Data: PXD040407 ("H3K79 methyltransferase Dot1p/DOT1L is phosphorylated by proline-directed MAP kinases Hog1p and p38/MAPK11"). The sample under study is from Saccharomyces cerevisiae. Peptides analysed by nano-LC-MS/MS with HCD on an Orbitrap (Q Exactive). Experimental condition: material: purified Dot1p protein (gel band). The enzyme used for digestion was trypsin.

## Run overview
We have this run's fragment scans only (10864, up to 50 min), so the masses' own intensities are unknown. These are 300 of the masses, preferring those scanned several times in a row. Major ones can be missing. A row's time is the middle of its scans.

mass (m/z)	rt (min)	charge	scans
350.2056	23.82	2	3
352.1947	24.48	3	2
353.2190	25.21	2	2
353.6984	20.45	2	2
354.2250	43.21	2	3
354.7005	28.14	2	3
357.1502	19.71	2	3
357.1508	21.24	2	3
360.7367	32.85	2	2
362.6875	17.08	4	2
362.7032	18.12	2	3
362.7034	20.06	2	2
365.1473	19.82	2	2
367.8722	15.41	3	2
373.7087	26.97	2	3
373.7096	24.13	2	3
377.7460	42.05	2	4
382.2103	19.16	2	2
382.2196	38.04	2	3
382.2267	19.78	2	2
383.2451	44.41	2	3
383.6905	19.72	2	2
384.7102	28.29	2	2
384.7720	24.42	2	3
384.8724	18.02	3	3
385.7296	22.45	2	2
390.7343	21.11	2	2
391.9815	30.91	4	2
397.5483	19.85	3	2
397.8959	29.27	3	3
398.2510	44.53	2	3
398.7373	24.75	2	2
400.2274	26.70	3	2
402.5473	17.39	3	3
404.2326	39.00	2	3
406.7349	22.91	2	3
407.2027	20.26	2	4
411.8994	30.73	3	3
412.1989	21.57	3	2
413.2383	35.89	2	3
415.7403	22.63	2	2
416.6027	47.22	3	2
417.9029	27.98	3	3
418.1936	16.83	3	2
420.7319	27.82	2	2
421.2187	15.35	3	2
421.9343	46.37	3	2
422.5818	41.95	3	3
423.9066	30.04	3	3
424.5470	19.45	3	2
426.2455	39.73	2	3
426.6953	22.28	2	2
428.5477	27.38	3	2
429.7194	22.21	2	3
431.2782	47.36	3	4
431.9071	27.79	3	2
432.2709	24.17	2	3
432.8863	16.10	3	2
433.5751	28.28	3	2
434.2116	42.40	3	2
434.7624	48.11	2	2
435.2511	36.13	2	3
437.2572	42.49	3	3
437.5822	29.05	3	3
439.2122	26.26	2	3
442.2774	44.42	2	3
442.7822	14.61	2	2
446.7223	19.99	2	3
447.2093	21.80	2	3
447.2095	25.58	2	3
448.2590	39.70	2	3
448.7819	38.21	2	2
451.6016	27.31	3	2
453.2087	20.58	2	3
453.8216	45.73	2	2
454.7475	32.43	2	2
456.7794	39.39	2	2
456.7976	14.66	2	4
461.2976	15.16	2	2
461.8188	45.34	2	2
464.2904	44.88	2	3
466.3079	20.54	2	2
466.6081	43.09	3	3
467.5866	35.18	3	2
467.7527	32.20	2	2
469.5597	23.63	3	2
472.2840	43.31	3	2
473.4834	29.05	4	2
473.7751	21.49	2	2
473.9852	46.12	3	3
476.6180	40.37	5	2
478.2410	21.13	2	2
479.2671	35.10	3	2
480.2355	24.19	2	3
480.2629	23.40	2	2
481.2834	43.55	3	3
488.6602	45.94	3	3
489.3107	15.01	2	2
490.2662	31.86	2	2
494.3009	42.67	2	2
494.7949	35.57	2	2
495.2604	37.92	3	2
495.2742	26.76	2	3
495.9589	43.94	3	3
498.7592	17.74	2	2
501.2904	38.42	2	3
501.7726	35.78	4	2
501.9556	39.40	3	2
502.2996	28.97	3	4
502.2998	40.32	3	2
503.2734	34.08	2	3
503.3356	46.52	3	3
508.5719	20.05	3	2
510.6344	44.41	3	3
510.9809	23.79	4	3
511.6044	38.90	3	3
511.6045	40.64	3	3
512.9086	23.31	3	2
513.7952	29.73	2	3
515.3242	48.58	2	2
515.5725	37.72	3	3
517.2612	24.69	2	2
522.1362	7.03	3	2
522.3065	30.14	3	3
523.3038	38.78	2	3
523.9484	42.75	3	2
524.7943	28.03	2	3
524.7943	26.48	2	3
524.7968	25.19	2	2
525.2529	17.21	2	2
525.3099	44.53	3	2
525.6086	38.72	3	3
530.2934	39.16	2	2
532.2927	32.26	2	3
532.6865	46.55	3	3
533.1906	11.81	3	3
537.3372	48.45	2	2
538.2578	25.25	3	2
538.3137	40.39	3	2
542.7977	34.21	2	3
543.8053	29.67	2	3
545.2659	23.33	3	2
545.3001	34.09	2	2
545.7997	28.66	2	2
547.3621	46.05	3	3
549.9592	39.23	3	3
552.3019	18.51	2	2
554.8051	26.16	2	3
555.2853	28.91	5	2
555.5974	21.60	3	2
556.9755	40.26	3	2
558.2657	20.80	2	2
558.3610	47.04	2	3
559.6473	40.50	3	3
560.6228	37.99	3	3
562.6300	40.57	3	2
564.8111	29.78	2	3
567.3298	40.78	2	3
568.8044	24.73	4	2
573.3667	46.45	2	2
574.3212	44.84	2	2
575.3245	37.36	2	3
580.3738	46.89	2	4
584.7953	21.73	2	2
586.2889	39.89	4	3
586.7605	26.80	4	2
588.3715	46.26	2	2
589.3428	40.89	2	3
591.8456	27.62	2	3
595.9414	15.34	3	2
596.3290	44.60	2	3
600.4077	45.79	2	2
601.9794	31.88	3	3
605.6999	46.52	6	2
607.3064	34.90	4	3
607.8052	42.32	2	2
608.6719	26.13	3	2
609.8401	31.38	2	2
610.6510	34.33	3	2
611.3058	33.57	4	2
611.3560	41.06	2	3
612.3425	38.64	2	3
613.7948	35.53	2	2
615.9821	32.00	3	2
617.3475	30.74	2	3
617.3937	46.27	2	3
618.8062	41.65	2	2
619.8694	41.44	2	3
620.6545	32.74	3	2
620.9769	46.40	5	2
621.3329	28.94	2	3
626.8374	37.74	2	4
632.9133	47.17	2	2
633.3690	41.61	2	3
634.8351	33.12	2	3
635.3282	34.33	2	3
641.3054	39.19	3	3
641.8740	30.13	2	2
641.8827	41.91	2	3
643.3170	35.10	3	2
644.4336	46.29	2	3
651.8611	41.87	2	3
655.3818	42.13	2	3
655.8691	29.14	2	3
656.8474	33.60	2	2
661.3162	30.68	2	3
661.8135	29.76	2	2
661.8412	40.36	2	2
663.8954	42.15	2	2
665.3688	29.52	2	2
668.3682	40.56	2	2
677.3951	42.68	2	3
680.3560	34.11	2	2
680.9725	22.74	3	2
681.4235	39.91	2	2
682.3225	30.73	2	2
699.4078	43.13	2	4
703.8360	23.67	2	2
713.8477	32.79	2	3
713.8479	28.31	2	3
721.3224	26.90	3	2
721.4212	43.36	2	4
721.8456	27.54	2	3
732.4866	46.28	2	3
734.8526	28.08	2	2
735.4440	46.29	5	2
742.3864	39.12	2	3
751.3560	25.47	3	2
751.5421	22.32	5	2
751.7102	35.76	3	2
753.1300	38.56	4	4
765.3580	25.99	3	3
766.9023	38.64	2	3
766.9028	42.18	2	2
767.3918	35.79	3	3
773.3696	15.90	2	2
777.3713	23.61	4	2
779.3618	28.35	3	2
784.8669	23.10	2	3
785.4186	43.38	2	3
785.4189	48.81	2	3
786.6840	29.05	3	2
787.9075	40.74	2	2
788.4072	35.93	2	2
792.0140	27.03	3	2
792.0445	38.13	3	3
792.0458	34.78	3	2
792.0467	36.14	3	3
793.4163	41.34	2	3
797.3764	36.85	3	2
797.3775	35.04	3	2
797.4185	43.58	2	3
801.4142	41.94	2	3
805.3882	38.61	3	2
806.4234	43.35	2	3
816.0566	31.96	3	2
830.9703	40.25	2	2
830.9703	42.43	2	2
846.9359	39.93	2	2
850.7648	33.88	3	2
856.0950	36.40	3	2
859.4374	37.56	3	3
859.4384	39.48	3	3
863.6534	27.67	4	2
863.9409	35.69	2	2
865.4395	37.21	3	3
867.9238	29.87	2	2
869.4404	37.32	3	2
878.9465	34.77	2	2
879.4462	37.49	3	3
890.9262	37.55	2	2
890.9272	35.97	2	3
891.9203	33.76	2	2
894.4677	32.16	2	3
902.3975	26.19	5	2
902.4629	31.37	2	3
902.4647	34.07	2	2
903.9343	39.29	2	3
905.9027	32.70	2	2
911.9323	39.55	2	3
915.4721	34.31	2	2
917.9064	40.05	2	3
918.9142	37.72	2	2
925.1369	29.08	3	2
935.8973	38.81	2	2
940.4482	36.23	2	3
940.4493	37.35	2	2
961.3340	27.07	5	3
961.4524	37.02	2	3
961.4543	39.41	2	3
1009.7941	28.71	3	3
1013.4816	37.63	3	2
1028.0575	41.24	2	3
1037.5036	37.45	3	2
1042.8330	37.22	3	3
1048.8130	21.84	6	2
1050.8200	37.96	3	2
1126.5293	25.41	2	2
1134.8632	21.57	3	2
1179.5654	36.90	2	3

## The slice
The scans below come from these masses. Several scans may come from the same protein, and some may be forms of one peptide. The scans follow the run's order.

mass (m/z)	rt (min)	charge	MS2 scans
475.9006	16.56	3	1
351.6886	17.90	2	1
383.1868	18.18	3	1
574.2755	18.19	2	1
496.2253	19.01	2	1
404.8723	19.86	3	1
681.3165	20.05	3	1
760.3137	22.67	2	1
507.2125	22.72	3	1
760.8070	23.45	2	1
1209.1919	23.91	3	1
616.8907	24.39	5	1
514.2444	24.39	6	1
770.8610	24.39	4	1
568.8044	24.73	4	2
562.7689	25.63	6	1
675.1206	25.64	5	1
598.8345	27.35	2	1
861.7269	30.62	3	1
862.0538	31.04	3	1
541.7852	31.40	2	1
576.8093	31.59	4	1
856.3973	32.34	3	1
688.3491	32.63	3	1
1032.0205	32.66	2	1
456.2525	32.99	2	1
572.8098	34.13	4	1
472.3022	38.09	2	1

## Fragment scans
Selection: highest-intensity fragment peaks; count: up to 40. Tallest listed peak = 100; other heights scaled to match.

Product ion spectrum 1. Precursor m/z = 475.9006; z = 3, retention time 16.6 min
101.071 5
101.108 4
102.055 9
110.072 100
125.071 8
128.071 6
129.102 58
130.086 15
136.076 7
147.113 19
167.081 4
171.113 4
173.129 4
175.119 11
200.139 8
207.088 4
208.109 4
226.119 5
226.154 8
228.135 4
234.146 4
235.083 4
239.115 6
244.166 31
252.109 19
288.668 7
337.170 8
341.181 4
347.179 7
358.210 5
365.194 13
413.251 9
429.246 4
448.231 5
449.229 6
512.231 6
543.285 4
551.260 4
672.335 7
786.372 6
Top candidate: HNIM[Oxidation]KNENANPK
How sure: secure, 99%
Protein: Cell division control protein 53 (CDC53, Q12018)
Marked peaks: {"imm. K": 101.108, "imm. E": 102.055, "imm. H": 110.072, "y1-H2O": 129.102, "y1-NH3": 130.086, "y1": 147.113, "internal NI-CO": 200.139, "y2-H2O": 226.154, "internal NI": 228.135, "b2-NH3": 235.083, "y2": 244.166, "b2": 252.109, "y3-NH3": 341.181, "b3-H2O": 347.179, "y3": 358.210, "b3": 365.194, "y4": 429.246, "b4-CH4SO": 448.231, "y8-NH3++": 449.229, "b4": 512.231, "y5": 543.285, "y6": 672.335, "y7": 786.372}

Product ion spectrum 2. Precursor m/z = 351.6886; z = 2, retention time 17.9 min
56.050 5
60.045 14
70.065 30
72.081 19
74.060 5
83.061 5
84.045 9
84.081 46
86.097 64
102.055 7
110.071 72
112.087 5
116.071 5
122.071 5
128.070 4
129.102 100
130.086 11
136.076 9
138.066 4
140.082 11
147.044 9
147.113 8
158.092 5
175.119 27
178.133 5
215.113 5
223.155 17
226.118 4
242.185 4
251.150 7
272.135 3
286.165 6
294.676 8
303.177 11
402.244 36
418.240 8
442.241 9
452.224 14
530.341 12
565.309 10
Top candidate: unassigned

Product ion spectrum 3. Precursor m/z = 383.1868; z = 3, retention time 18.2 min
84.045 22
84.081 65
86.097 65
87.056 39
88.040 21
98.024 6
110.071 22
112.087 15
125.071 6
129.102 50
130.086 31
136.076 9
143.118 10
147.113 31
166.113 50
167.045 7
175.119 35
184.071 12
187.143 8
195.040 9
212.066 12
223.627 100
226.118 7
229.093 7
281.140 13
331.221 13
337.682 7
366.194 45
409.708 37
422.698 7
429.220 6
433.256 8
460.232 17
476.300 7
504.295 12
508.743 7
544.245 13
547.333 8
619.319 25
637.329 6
Top candidate: NNTSGIDDRR
How sure: secure, 99%
Protein: Ubiquitin carboxyl-terminal hydrolase 3 (UBP3, Q01477)
Marked peaks: {"imm. L/I": 86.097, "a1": 87.056, "imm. D": 88.040, "imm. R-NH3": 112.087, "y2++": 166.113, "y1": 175.119, "b2-NH3": 212.066, "y3++": 223.627, "b2": 229.093, "y4++": 281.140, "y2": 331.221, "y5++": 337.682, "y6++": 366.194, "y7++": 409.708, "y3-NH3": 429.220, "y8++": 460.232, "y9-NH3++": 508.743, "y4-NH3": 544.245}

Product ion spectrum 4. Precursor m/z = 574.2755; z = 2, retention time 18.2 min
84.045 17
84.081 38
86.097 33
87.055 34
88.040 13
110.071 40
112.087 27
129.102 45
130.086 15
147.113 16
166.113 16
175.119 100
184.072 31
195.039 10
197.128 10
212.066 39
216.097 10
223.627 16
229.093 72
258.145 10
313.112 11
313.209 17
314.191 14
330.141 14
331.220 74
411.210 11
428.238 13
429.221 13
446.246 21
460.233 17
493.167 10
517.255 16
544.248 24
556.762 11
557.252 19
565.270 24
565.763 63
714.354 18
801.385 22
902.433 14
Same neutral mass as scan 3, at another charge and at about the same time. Recurring here: that scan's b2, y1, y2 and y8++.
Top candidate: NNTSGIDDRR
How sure: secure, 99%
Protein: Ubiquitin carboxyl-terminal hydrolase 3 (UBP3, Q01477)
Marked peaks: {"imm. L/I": 86.097, "a1": 87.055, "imm. D": 88.040, "imm. R-NH3": 112.087, "y1": 175.119, "b2-NH3": 212.066, "internal NT": 216.097, "b2": 229.093, "internal SGI": 258.145, "b3-NH3": 313.112, "y2-H2O": 313.209, "y2-NH3": 314.191, "b3": 330.141, "y2": 331.220, "y3-H2O": 428.238, "y3-NH3": 429.221, "y3": 446.246, "y8++": 460.233, "y9++": 517.255, "y4-NH3": 544.248, "prec-H2O++": 565.270, "prec-NH3++": 565.763, "y6-NH3": 714.354, "y7-NH3": 801.385, "y8-NH3": 902.433}

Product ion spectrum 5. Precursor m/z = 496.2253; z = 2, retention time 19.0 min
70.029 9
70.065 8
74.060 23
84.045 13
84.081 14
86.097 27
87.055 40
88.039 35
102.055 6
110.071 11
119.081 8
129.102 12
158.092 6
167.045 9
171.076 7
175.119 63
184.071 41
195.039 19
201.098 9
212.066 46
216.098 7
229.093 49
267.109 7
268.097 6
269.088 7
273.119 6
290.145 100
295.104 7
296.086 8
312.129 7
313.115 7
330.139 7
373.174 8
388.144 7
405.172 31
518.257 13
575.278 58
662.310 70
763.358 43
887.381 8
Relative to scan 4, this peptide measures about 156.10 Da lighter. Shared peaks include that scan's b2, b3 and y1. Moved by the same mass: scan 4's y3 to 290.145 (y2 here).
Top candidate: NNTSGIDDR
How sure: secure, 99%
Protein: Ubiquitin carboxyl-terminal hydrolase 3 (UBP3, Q01477)
Marked peaks: {"imm. T": 74.060, "imm. L/I": 86.097, "a1": 87.055, "imm. D": 88.039, "y1-NH3": 158.092, "y1": 175.119, "a2": 201.098, "b2-NH3": 212.066, "internal NT": 216.098, "b2": 229.093, "y2-NH3": 273.119, "y2": 290.145, "b3-H2O": 312.129, "b3-NH3": 313.115, "b3": 330.139, "y7-H2O++": 373.174, "y3-NH3": 388.144, "y3": 405.172, "y4": 518.257, "y5": 575.278, "y6": 662.310, "y7": 763.358}

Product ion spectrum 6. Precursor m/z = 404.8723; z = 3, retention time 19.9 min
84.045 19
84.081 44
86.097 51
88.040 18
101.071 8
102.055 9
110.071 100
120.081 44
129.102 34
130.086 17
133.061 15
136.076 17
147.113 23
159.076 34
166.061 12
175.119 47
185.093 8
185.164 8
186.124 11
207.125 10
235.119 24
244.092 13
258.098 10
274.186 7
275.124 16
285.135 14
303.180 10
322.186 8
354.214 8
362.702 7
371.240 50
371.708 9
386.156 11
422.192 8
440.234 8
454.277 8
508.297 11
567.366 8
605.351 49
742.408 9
Top candidate: DAFHHPHPVR
How sure: secure, 99%
Protein: Probable serine/threonine-protein kinase RTK1 (RTK1, Q12100)
Marked peaks: {"a1": 88.040, "imm. H": 110.071, "imm. F": 120.081, "a2": 159.076, "y1": 175.119, "y3++": 186.124, "internal HP-CO": 207.125, "internal HP": 235.119, "y2": 274.186, "internal HH": 275.124, "internal FH": 285.135, "y5++": 303.180, "y3-NH3": 354.214, "y3": 371.240, "y6++": 371.708, "internal FHH": 422.192, "y7++": 440.234, "y4": 508.297, "y5": 605.351, "y6": 742.408}

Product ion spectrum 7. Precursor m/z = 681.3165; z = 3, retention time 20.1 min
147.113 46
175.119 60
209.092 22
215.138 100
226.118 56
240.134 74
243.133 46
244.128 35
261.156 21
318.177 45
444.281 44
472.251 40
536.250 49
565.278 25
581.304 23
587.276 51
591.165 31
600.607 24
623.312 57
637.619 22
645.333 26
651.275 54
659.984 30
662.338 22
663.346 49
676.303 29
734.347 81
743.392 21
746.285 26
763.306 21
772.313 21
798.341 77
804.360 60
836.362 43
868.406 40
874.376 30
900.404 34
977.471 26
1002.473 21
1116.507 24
Top candidate: unidentified

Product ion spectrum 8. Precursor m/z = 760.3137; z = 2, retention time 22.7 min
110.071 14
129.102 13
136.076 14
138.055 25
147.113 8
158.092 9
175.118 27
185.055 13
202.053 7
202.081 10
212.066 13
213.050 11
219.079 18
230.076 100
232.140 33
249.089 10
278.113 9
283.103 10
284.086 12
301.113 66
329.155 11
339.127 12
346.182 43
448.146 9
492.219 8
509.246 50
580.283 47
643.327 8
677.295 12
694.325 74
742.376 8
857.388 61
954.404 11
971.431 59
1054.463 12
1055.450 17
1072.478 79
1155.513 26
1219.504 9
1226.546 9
Top candidate: DNAM[Oxidation]TNYNAYNGR
How sure: secure, 99%
Protein: Ubiquitin carboxyl-terminal hydrolase 3 (UBP3, Q01477)
Marked peaks: {"imm. Y": 136.076, "y1-NH3": 158.092, "y1": 175.118, "a2": 202.081, "b2-H2O": 212.066, "b2-NH3": 213.050, "internal AM[Oxidation]": 219.079, "b2": 230.076, "y2": 232.140, "internal M[Oxidation]T": 249.089, "internal NY": 278.113, "b3-H2O": 283.103, "b3-NH3": 284.086, "b3": 301.113, "y3-NH3": 329.155, "y3": 346.182, "b4": 448.146, "y4-NH3": 492.219, "y4": 509.246, "y5": 580.283, "y6-NH3": 677.295, "y6": 694.325, "y7": 857.388, "y8-NH3": 954.404, "y8": 971.431, "y9-H2O": 1054.463, "y9-NH3": 1055.450, "y9": 1072.478, "y10-CH4SO": 1155.513, "y10": 1219.504, "y11-CH4SO": 1226.546}

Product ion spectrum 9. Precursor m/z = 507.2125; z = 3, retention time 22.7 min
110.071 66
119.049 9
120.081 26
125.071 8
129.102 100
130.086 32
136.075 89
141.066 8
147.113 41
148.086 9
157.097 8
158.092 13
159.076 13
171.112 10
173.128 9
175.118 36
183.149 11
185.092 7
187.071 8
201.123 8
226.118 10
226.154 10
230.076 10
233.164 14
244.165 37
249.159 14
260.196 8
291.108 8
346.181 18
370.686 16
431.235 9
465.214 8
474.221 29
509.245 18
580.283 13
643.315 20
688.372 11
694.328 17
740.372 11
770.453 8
Same neutral mass as scan 8, in a different charge state and at about the same time. Shared peaks include that scan's b2, y1, y3, y4, y5 and y6.
Top candidate: DNAM[Oxidation]TNYNAYNGR
How sure: secure, 99%
Protein: Ubiquitin carboxyl-terminal hydrolase 3 (UBP3, Q01477)
Marked peaks: {"imm. Y": 136.075, "y1-NH3": 158.092, "y1": 175.118, "b2": 230.076, "y3": 346.181, "y4": 509.245, "y5": 580.283, "y6": 694.328}

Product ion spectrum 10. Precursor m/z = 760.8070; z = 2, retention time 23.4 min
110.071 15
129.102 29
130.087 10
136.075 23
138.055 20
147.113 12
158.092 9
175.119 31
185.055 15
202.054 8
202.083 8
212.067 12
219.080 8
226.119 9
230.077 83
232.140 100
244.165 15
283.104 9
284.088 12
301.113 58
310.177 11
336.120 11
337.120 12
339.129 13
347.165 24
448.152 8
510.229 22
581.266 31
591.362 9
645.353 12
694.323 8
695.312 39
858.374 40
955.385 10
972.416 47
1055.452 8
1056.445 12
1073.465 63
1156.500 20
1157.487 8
Compared with scan 9, this peptide measures about 0.98 Da heavier. The peaks in common include scan 9's b2 and y1. Moved by the same mass: scan 9's y3 to 347.165, y4 to 510.229, y5 to 581.266, y6 to 695.312.
Top candidate: DNAM[Oxidation]TNYNAYN[Deamidated]GR
How sure: secure, 99%
Protein: Ubiquitin carboxyl-terminal hydrolase 3 (UBP3, Q01477)
Marked peaks: {"imm. Y": 136.075, "y1-NH3": 158.092, "y1": 175.119, "a2": 202.083, "b2-H2O": 212.067, "internal AM[Oxidation]": 219.080, "b2": 230.077, "y2": 232.140, "b3-H2O": 283.104, "b3-NH3": 284.088, "b3": 301.113, "internal YN[Deamidated]G": 336.120, "y3": 347.165, "b4": 448.152, "y4": 510.229, "y5": 581.266, "y6": 695.312, "y7": 858.374, "y8-NH3": 955.385, "y8": 972.416, "y9-H2O": 1055.452, "y9-NH3": 1056.445, "y9": 1073.465, "y10-CH4SO": 1156.500}

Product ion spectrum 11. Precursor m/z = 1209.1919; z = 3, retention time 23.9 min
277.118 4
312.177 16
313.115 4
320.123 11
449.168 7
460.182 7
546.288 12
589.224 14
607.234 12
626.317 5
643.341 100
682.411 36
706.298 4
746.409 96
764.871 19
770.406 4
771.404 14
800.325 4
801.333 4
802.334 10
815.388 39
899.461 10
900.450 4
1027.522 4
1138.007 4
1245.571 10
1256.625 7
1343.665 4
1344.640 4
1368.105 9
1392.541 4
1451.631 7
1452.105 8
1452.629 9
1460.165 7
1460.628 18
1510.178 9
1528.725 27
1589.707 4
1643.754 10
Top candidate: not identified

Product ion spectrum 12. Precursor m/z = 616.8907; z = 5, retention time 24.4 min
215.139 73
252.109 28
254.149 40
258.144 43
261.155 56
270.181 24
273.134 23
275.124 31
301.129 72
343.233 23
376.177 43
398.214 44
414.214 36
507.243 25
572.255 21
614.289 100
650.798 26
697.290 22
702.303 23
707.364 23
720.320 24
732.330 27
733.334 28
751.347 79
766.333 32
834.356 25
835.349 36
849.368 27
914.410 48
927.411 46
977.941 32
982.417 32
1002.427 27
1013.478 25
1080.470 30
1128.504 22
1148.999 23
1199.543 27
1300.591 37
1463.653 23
Top candidate: LTGVIYHHGVSSDGGHYTADVYHSEHNK
How sure: secure, 99%
Protein: Ubiquitin carboxyl-terminal hydrolase 3 (UBP3, Q01477)
Marked peaks: {"b2": 215.139, "internal HN": 252.109, "b3-H2O": 254.149, "internal TGV": 258.144, "y2": 261.155, "internal GVI": 270.181, "internal YH-CO": 273.134, "internal HH": 275.124, "internal YH": 301.129, "y6++": 376.177, "y3": 398.214, "internal IYH": 414.214, "y8++": 507.243, "y15+++": 572.255, "y5": 614.289, "y11++": 650.798, "y12++": 732.330, "y6-H2O": 733.334, "y6": 751.347, "y21+++": 766.333, "y15-NH3++": 849.368, "y7": 914.410, "y18++": 1002.427, "y8": 1013.478, "y20++": 1080.470, "y9": 1128.504, "y21++": 1148.999, "y10": 1199.543, "y11": 1300.591, "y12": 1463.653}

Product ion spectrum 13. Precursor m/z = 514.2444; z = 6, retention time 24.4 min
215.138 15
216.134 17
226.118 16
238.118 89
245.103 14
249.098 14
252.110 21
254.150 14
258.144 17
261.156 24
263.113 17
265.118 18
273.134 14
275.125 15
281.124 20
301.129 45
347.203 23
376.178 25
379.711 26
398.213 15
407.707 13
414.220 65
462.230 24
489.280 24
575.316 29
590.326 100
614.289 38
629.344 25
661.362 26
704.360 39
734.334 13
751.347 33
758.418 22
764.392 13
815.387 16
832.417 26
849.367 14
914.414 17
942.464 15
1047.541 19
Same neutral mass as scan 12, in a different charge state and at about the same time. Recurring here: scan 12's b2, y2, y3, y5, y6, y6++ and y7.
Top candidate: LTGVIYHHGVSSDGGHYTADVYHSEHNK
How sure: uncertain, 60%
Protein: Ubiquitin carboxyl-terminal hydrolase 3 (UBP3, Q01477), if the peptide is right
Marked peaks: {"b2": 215.138, "internal GGH": 252.110, "b3-H2O": 254.150, "internal TGV": 258.144, "y2": 261.156, "y6++": 376.178, "y3": 398.213, "y5": 614.289, "y6": 751.347, "y15-NH3++": 849.367, "y7": 914.414}

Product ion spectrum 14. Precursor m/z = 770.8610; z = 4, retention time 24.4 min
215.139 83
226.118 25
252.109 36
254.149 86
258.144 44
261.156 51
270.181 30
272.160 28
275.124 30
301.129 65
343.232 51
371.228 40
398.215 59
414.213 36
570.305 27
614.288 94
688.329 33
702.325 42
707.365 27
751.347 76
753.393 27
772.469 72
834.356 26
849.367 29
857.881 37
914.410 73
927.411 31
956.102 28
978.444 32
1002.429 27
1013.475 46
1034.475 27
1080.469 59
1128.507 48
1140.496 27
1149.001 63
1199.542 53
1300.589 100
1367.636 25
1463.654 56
Same neutral mass as scan 12, in a different charge state and at about the same time. Recurring here: that scan's y8, y9, y10, y11, y12, y18++, y20++ and y21++.
Top candidate: LTGVIYHHGVSSDGGHYTADVYHSEHNK
How sure: secure, 99%
Protein: Ubiquitin carboxyl-terminal hydrolase 3 (UBP3, Q01477)
Marked peaks: {"b2": 215.139, "internal HN": 252.109, "b3-H2O": 254.149, "internal TGV": 258.144, "y2": 261.156, "internal GVI": 270.181, "b3": 272.160, "internal HH": 275.124, "internal YH": 301.129, "a4": 343.232, "b4": 371.228, "y3": 398.215, "internal IYH": 414.213, "y5": 614.288, "y6": 751.347, "y15-NH3++": 849.367, "y15++": 857.881, "y7": 914.410, "y26+++": 956.102, "y18++": 1002.429, "y8": 1013.475, "b20++": 1034.475, "y20++": 1080.469, "y9": 1128.507, "y21-NH3++": 1140.496, "y21++": 1149.001, "y10": 1199.542, "y11": 1300.589, "y12": 1463.654}

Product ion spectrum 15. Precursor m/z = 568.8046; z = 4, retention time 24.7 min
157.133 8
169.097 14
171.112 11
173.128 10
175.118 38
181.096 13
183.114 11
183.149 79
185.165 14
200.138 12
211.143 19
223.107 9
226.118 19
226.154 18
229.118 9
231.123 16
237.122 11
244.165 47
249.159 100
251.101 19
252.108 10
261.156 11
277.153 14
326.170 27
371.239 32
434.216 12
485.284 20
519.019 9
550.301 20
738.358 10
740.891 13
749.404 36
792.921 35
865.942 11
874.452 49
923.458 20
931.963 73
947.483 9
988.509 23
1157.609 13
Top candidate: KAPIDYSPSRPLPNNHNPVR
How sure: secure, 99%
Protein: Probable serine/threonine-protein kinase RTK1 (RTK1, Q12100)
Marked peaks: {"internal AP": 169.097, "y1": 175.118, "b2-NH3": 183.114, "internal PI-CO": 183.149, "b2": 200.138, "internal PI": 211.143, "internal YS-CO": 223.107, "internal ID": 229.118, "internal YS": 251.101, "internal NH": 252.108, "internal PID": 326.170, "y3": 371.239, "y4": 485.284, "y18++++": 519.019, "y13-NH3++": 740.891, "y13++": 749.404, "y14++": 792.921, "y15-NH3++": 865.942, "y15++": 874.452, "y16-NH3++": 923.458, "y16++": 931.963, "y8": 947.483, "y17++": 988.509, "y10": 1157.609}

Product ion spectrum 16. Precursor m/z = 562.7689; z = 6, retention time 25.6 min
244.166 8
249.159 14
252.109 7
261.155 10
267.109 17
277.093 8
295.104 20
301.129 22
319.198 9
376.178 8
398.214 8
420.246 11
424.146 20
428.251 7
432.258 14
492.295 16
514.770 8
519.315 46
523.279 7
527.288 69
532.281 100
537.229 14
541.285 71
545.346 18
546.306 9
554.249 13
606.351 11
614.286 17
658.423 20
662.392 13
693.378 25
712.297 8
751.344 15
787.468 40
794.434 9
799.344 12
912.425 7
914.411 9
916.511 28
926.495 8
Relative to scan 12, this peptide measures about 291.15 Da heavier. Recurring here: scan 12's y2, y3, y5, y6, y6++ and y7.
Top candidate: YKLTGVIYHHGVSSDGGHYTADVYHSEHNK
How sure: uncertain, 60%
Protein: Ubiquitin carboxyl-terminal hydrolase 3 (UBP3, Q01477), if the peptide is right
Marked peaks: {"y2": 261.155, "y6++": 376.178, "y3": 398.214, "y5": 614.286, "b6": 662.392, "y6": 751.344, "y7": 914.411}

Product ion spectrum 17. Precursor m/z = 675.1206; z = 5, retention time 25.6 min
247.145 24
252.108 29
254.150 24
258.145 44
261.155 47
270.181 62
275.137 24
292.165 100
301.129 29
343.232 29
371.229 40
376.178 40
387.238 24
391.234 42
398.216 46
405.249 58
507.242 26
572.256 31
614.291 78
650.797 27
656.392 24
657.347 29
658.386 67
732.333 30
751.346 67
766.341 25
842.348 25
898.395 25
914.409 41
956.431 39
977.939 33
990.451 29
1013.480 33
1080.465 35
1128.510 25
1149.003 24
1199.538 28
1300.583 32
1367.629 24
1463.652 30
Relative to scan 12, this peptide measures about 291.15 Da heavier. The peaks in common include that scan's y11, y11++, y12, y12++, y15+++, y20++, y21++ and y21+++.
Top candidate: YKLTGVIYHHGVSSDGGHYTADVYHSEHNK
How sure: secure, 99%
Protein: Ubiquitin carboxyl-terminal hydrolase 3 (UBP3, Q01477)
Marked peaks: {"internal HN": 252.108, "internal TGV": 258.145, "y2": 261.155, "internal GVI": 270.181, "b2-NH3": 275.137, "b2": 292.165, "internal YH": 301.129, "internal KLT": 343.232, "internal LTGV": 371.229, "y6++": 376.178, "b3-H2O": 387.238, "y3": 398.216, "b3": 405.249, "y8++": 507.242, "y15+++": 572.256, "y5": 614.291, "y11++": 650.797, "y12++": 732.333, "y6": 751.346, "y21+++": 766.341, "y7": 914.409, "y8": 1013.480, "y20++": 1080.465, "y9": 1128.510, "y21++": 1149.003, "y10": 1199.538, "y11": 1300.583, "y12": 1463.652}

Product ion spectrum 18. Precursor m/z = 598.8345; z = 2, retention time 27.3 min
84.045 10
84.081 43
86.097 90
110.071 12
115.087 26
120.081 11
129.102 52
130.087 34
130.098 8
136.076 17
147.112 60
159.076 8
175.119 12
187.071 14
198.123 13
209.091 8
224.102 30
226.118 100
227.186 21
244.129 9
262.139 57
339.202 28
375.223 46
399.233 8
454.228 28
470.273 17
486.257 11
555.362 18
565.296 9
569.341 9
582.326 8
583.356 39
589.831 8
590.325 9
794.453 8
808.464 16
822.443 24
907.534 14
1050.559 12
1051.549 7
Top candidate: QSVEHLKLDK
How sure: uncertain, 45%
Protein: DNA repair protein RAD50 (RAD50, P12753), if the peptide is right
Marked peaks: {"imm. E-H2O": 84.045, "imm. K-NH3": 84.081, "imm. L/I": 86.097, "imm. H": 110.071, "y1-H2O": 129.102, "y1-NH3": 130.087, "y1": 147.112, "y2-H2O": 244.129, "y2": 262.139, "y3": 375.223, "prec-H2O++": 589.831, "prec-NH3++": 590.325, "a7": 794.453, "b7": 822.443, "b9": 1050.559}

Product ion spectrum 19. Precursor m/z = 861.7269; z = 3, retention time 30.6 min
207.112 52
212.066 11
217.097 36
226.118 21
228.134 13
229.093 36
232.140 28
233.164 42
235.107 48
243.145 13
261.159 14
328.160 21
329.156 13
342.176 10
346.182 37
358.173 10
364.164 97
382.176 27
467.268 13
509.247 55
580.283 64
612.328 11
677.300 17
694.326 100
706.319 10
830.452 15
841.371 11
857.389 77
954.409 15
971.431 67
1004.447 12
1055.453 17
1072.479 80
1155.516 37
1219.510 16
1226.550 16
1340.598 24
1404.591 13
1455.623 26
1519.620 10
Relative to scan 9, the neutral mass is about 1063.54 Da heavier. Recurring here: that scan's y3, y4, y5 and y6.
Top candidate: FSFINNVNKDNAM[Oxidation]TNYNAYNGR
How sure: secure, 99%
Protein: Ubiquitin carboxyl-terminal hydrolase 3 (UBP3, Q01477)
Marked peaks: {"a2": 207.112, "b2-H2O": 217.097, "internal IN": 228.134, "internal NN": 229.093, "y2": 232.140, "internal FI-CO": 233.164, "b2": 235.107, "internal NK": 243.145, "internal FI": 261.159, "internal NNV": 328.160, "y3-NH3": 329.156, "internal INN": 342.176, "y3": 346.182, "internal NKD": 358.173, "b3-H2O": 364.164, "b3": 382.176, "y4": 509.247, "y5": 580.283, "y6-NH3": 677.300, "y6": 694.326, "b6-NH3": 706.319, "y7": 857.389, "y8-NH3": 954.409, "y8": 971.431, "y9-NH3": 1055.453, "y9": 1072.479, "y10-CH4SO": 1155.516, "y10": 1219.510, "y11-CH4SO": 1226.550, "y12-CH4SO": 1340.598, "y12": 1404.591, "y13-CH4SO": 1455.623, "y13": 1519.620}

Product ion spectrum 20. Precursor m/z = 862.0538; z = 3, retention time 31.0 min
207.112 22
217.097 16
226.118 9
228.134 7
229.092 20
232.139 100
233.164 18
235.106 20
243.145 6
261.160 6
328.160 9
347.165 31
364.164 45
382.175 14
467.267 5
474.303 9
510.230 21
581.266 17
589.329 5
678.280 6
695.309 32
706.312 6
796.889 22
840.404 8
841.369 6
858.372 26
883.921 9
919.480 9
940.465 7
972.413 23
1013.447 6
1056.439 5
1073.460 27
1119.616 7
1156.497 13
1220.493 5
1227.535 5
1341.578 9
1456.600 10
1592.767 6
Relative to scan 19, the neutral mass is about 0.98 Da heavier. The peaks in common include that scan's b2, b3 and y2. Shifted by that mass: scan 19's y3 to 347.165, y4 to 510.230, y5 to 581.266, y6 to 695.309, y7 to 858.372.
Top candidate: FSFINNVNKDNAM[Oxidation]TNYNAYN[Deamidated]GR
How sure: secure, 99%
Protein: Ubiquitin carboxyl-terminal hydrolase 3 (UBP3, Q01477)
Marked peaks: {"a2": 207.112, "b2-H2O": 217.097, "internal IN": 228.134, "internal NN": 229.092, "y2": 232.139, "internal FI-CO": 233.164, "b2": 235.106, "internal NK": 243.145, "internal FI": 261.160, "internal NNV": 328.160, "y3": 347.165, "b3-H2O": 364.164, "b3": 382.175, "y4": 510.230, "y5": 581.266, "y6-NH3": 678.280, "y6": 695.309, "b6-NH3": 706.312, "y7": 858.372, "y8": 972.413, "y9-NH3": 1056.439, "y9": 1073.460, "y10-CH4SO": 1156.497, "y10": 1220.493, "y11-CH4SO": 1227.535, "y12-CH4SO": 1341.578, "y13-CH4SO": 1456.600}

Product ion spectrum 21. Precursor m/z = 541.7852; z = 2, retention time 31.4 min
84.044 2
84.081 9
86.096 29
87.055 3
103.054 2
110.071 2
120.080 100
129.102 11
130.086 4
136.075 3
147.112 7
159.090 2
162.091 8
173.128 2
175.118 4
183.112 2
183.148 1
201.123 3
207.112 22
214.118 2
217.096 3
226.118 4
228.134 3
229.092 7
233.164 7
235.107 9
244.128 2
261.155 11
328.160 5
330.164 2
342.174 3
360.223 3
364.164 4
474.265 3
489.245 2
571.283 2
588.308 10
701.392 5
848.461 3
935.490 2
Top candidate: FSFINNVNK
How sure: secure, 99%
Protein: Ubiquitin carboxyl-terminal hydrolase 3 (UBP3, Q01477)
Marked peaks: {"imm. K-NH3": 84.081, "imm. L/I": 86.096, "imm. N": 87.055, "imm. F": 120.080, "y1-H2O": 129.102, "y1-NH3": 130.086, "y1": 147.112, "a2": 207.112, "internal NV": 214.118, "b2-H2O": 217.096, "internal IN": 228.134, "internal NN": 229.092, "b2": 235.107, "y2-NH3": 244.128, "y2": 261.155, "internal NNV": 328.160, "internal INN": 342.174, "y3": 360.223, "b3-H2O": 364.164, "y4": 474.265, "internal FINN": 489.245, "y5-NH3": 571.283, "y5": 588.308, "y6": 701.392, "y7": 848.461, "y8": 935.490}

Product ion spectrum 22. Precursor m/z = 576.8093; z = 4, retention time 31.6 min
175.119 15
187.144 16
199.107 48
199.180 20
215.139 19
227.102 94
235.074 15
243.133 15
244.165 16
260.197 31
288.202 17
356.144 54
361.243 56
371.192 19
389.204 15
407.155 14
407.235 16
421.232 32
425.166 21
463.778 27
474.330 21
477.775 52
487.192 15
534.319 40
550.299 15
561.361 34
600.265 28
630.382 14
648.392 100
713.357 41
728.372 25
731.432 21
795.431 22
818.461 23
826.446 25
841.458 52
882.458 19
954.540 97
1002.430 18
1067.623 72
Top candidate: IKYGHELIIPEESM[Oxidation]SSITLK
How sure: secure, 99%
Protein: Ubiquitin carboxyl-terminal hydrolase 3 (UBP3, Q01477)
Marked peaks: {"internal IT-CO": 187.144, "internal PE-CO": 199.107, "internal IT": 215.139, "internal PE": 227.102, "internal SM[Oxidation]": 235.074, "internal EL": 243.133, "y2": 260.197, "internal PEE": 356.144, "y3": 361.243, "internal SSIT": 389.204, "b7++": 421.232, "y4": 474.330, "b8++": 477.775, "internal YGHE": 487.192, "b9++": 534.319, "y5": 561.361, "y6-H2O": 630.382, "y6": 648.392, "b6": 728.372, "y7-CH4SO": 731.432, "y7": 795.431, "y8-CH4SO": 818.461, "b7": 841.458, "y8": 882.458, "b8": 954.540, "b9": 1067.623}

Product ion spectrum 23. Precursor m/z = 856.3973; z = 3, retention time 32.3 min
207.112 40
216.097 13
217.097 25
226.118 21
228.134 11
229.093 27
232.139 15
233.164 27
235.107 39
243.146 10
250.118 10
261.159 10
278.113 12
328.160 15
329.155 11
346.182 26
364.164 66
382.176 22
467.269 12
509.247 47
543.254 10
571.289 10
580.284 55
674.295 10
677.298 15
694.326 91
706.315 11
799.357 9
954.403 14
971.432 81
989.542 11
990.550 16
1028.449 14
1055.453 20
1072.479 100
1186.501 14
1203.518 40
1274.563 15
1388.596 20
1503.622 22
Relative to scan 19, the neutral mass is about 15.99 Da lighter. Recurring here: scan 19's b3, y2, y3, y4, y5, y6, y8 and y9. Shifted by that mass: that scan's y10 to 1203.518, y12 to 1388.596, y13 to 1503.622.
Top candidate: FSFINNVNKDNAMTNYNAYNGR
How sure: secure, 99%
Protein: Ubiquitin carboxyl-terminal hydrolase 3 (UBP3, Q01477)
Marked peaks: {"a2": 207.112, "internal TN": 216.097, "b2-H2O": 217.097, "internal IN": 228.134, "internal NN": 229.093, "y2": 232.139, "internal FI-CO": 233.164, "b2": 235.107, "internal NK": 243.146, "internal NY-CO": 250.118, "internal FI": 261.159, "internal NY": 278.113, "internal NNV": 328.160, "y3-NH3": 329.155, "y3": 346.182, "b3-H2O": 364.164, "b3": 382.176, "y4": 509.247, "y5": 580.284, "y6-NH3": 677.298, "y6": 694.326, "b6-NH3": 706.315, "y8-NH3": 954.403, "y8": 971.432, "y18-NH3++": 1028.449, "y9-NH3": 1055.453, "y9": 1072.479, "y10-NH3": 1186.501, "y10": 1203.518, "y11": 1274.563, "y12": 1388.596, "y13": 1503.622}

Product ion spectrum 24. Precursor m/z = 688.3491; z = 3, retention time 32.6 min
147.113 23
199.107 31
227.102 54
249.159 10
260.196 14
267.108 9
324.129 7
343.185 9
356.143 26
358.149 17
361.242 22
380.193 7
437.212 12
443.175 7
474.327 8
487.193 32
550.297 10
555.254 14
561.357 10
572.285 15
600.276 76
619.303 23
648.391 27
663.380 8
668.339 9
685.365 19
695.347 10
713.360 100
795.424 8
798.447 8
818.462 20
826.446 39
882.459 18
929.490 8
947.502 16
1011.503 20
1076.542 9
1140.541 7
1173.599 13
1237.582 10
Relative to scan 22, the neutral mass is about 241.18 Da lighter. Shared peaks include that scan's y2, y3, y4, y5, y6, y7 and y8. Moved by the same mass: scan 22's b6 to 487.193 (b4 here), b7 to 600.276 (b5 here), b8 to 713.360 (b6 here), b9 to 826.446 (b7 here).
Top candidate: YGHELIIPEESM[Oxidation]SSITLK
How sure: secure, 99%
Protein: Ubiquitin carboxyl-terminal hydrolase 3 (UBP3, Q01477)
Marked peaks: {"y1": 147.113, "internal PE-CO": 199.107, "internal PE": 227.102, "y2": 260.196, "internal HE": 267.108, "internal GHE": 324.129, "internal PEE": 356.143, "b3": 358.149, "y3": 361.242, "internal HEL": 380.193, "internal GHEL": 437.212, "internal PEES": 443.175, "y4": 474.327, "b4": 487.193, "y5": 561.357, "a5": 572.285, "b5": 600.276, "y11++": 619.303, "y6": 648.391, "a6": 685.365, "b6-H2O": 695.347, "b6": 713.360, "y7": 795.424, "a7": 798.447, "y8-CH4SO": 818.462, "b7": 826.446, "y8": 882.459, "y9-CH4SO": 947.502, "y9": 1011.503, "y10-CH4SO": 1076.542, "y10": 1140.541, "y11-CH4SO": 1173.599, "y11": 1237.582}

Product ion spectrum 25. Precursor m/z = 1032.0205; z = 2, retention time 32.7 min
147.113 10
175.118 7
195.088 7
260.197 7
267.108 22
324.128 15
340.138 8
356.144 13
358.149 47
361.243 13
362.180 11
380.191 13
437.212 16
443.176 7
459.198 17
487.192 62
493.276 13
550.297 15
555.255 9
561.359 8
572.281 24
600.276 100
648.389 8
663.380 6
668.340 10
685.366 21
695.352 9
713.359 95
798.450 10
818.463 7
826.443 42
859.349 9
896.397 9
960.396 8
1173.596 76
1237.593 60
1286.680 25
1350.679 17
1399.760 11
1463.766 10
Same neutral mass as scan 24, in a different charge state and at about the same time. Shared peaks include scan 24's b6, b7, y1, y2, y3, y5, y6 and y11.
Top candidate: YGHELIIPEESM[Oxidation]SSITLK
How sure: secure, 99%
Protein: Ubiquitin carboxyl-terminal hydrolase 3 (UBP3, Q01477)
Marked peaks: {"y1": 147.113, "internal GH": 195.088, "y2": 260.197, "internal HE": 267.108, "internal GHE": 324.128, "b3-H2O": 340.138, "internal PEE": 356.144, "b3": 358.149, "y3": 361.243, "internal HEL-H2O": 362.180, "internal HEL": 380.191, "internal GHEL": 437.212, "internal PEES": 443.176, "a4": 459.198, "b4": 487.192, "internal HELI": 493.276, "y5": 561.359, "a5": 572.281, "b5": 600.276, "y6": 648.389, "a6": 685.366, "b6-H2O": 695.352, "b6": 713.359, "a7": 798.450, "y8-CH4SO": 818.463, "b7": 826.443, "y11-CH4SO": 1173.596, "y11": 1237.593, "y12-CH4SO": 1286.680, "y12": 1350.679, "y13-CH4SO": 1399.760, "y13": 1463.766}

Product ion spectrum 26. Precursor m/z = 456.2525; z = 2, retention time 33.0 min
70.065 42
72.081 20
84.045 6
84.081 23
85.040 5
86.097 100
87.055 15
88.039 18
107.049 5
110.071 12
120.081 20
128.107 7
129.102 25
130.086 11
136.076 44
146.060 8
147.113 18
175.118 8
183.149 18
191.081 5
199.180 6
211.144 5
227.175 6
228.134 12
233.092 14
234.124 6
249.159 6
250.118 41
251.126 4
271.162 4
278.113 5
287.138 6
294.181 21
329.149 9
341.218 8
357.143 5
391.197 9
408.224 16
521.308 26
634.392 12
Top candidate: NYILNFK
How sure: secure, 99%
Protein: Cell division control protein 53 (CDC53, Q12018)
Marked peaks: {"imm. K-NH3": 84.081, "imm. L/I": 86.097, "a1": 87.055, "imm. F": 120.081, "y1-H2O": 129.102, "y1-NH3": 130.086, "imm. Y": 136.076, "y1": 147.113, "internal IL-CO": 199.180, "internal IL": 227.175, "internal LN": 228.134, "a2": 250.118, "b2": 278.113, "y2": 294.181, "internal ILN": 341.218, "b3": 391.197, "y3": 408.224, "y4": 521.308, "y5": 634.392}

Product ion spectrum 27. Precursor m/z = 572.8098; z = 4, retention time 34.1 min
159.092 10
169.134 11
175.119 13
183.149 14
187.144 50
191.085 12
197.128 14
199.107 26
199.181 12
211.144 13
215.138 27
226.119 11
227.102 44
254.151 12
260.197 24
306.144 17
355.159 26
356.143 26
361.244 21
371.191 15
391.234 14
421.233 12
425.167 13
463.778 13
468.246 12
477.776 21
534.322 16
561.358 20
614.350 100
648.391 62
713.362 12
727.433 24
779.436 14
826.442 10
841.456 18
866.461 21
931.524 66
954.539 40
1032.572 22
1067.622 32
Against scan 22, the neutral mass is about 16.00 Da lighter. The peaks in common include that scan's b8, b8++, b9, b9++, y2, y3, y5 and y6. Moved by the same mass: that scan's y7 to 779.436, y8 to 866.461.
Top candidate: IKYGHELIIPEESMSSITLK
How sure: probable, 90%
Protein: Ubiquitin carboxyl-terminal hydrolase 3 (UBP3, Q01477)
Marked peaks: {"y2": 260.197, "internal PEE": 356.143, "y3": 361.244, "b7++": 421.233, "b8++": 477.776, "b9++": 534.322, "y5": 561.358, "y6": 648.391, "y7": 779.436, "b7": 841.456, "y8": 866.461, "b8": 954.539, "b9": 1067.622}

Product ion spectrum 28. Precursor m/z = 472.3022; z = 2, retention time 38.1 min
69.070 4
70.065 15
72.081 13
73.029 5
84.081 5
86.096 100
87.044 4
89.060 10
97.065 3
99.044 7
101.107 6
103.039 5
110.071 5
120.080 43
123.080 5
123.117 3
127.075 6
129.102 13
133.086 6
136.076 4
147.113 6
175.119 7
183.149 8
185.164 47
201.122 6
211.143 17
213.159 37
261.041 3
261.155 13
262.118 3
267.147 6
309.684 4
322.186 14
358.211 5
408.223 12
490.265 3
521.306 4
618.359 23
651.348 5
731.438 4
Top candidate: IVIPLFNK
How sure: secure, 99%
Protein: Protein TMA108 (TMA108, P40462)
Marked peaks: {"imm. P": 70.065, "imm. V": 72.081, "imm. K-NH3": 84.081, "imm. L/I": 86.096, "imm. K": 101.107, "imm. F": 120.080, "y1-H2O": 129.102, "y1": 147.113, "internal IP-CO": 183.149, "a2": 185.164, "internal IP": 211.143, "b2": 213.159, "y2": 261.155, "internal FN": 262.118, "y5++": 309.684, "internal PLF": 358.211, "y3": 408.223, "y4": 521.306, "y5": 618.359, "y6": 731.438}

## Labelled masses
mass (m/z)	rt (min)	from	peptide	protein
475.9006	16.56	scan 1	HNIM[Oxidation]KNENANPK	CDC53
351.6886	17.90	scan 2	unknown	-
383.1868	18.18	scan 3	NNTSGIDDRR	UBP3
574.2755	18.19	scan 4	NNTSGIDDRR	UBP3
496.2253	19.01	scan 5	NNTSGIDDR	UBP3
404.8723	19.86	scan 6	DAFHHPHPVR	RTK1
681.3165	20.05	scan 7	unknown	-
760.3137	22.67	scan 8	DNAM[Oxidation]TNYNAYNGR	UBP3
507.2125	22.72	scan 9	DNAM[Oxidation]TNYNAYNGR	UBP3
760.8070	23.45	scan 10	DNAM[Oxidation]TNYNAYN[Deamidated]GR	UBP3
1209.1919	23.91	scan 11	unknown	-
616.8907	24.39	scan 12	LTGVIYHHGVSSDGGHYTADVYHSEHNK	UBP3
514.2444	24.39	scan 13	LTGVIYHHGVSSDGGHYTADVYHSEHNK (uncertain)	UBP3, if the peptide is right
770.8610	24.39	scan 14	LTGVIYHHGVSSDGGHYTADVYHSEHNK	UBP3
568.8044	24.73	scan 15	KAPIDYSPSRPLPNNHNPVR	RTK1
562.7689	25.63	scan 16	YKLTGVIYHHGVSSDGGHYTADVYHSEHNK (uncertain)	UBP3, if the peptide is right
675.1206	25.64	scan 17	YKLTGVIYHHGVSSDGGHYTADVYHSEHNK	UBP3
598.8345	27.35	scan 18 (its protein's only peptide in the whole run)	QSVEHLKLDK (only a guess)	RAD50, if the peptide is right (rests on one peptide)
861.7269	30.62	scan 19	FSFINNVNKDNAM[Oxidation]TNYNAYNGR	UBP3
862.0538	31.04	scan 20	FSFINNVNKDNAM[Oxidation]TNYNAYN[Deamidated]GR	UBP3
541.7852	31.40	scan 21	FSFINNVNK	UBP3
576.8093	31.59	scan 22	IKYGHELIIPEESM[Oxidation]SSITLK	UBP3
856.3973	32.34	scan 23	FSFINNVNKDNAMTNYNAYNGR	UBP3
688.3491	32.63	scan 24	YGHELIIPEESM[Oxidation]SSITLK	UBP3
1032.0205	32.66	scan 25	YGHELIIPEESM[Oxidation]SSITLK	UBP3
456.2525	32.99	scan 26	NYILNFK	CDC53
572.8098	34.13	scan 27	IKYGHELIIPEESMSSITLK	UBP3
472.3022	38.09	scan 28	IVIPLFNK	TMA108

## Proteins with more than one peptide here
- Scans 1 and 26: 2 peptides of Cell division control protein 53 (CDC53, Q12018). These scans cover residues 96-102 and 353-364 of its 815 residues.
- Scans 3, 4, 5, 8, 9, 10, 12, 14, 17, 19, 20, 21, 22, 23, 24, 25 and 27: 9 peptides of Ubiquitin carboxyl-terminal hydrolase 3 (UBP3, Q01477). These scans cover residues 785-806 and 814-873 of its 912 residues. Scans 13 and 16 may belong here too.
- Scans 6 and 15: 2 peptides of Probable serine/threonine-protein kinase RTK1 (RTK1, Q12100). These scans cover residues 110-129 and 154-163 of its 620 residues.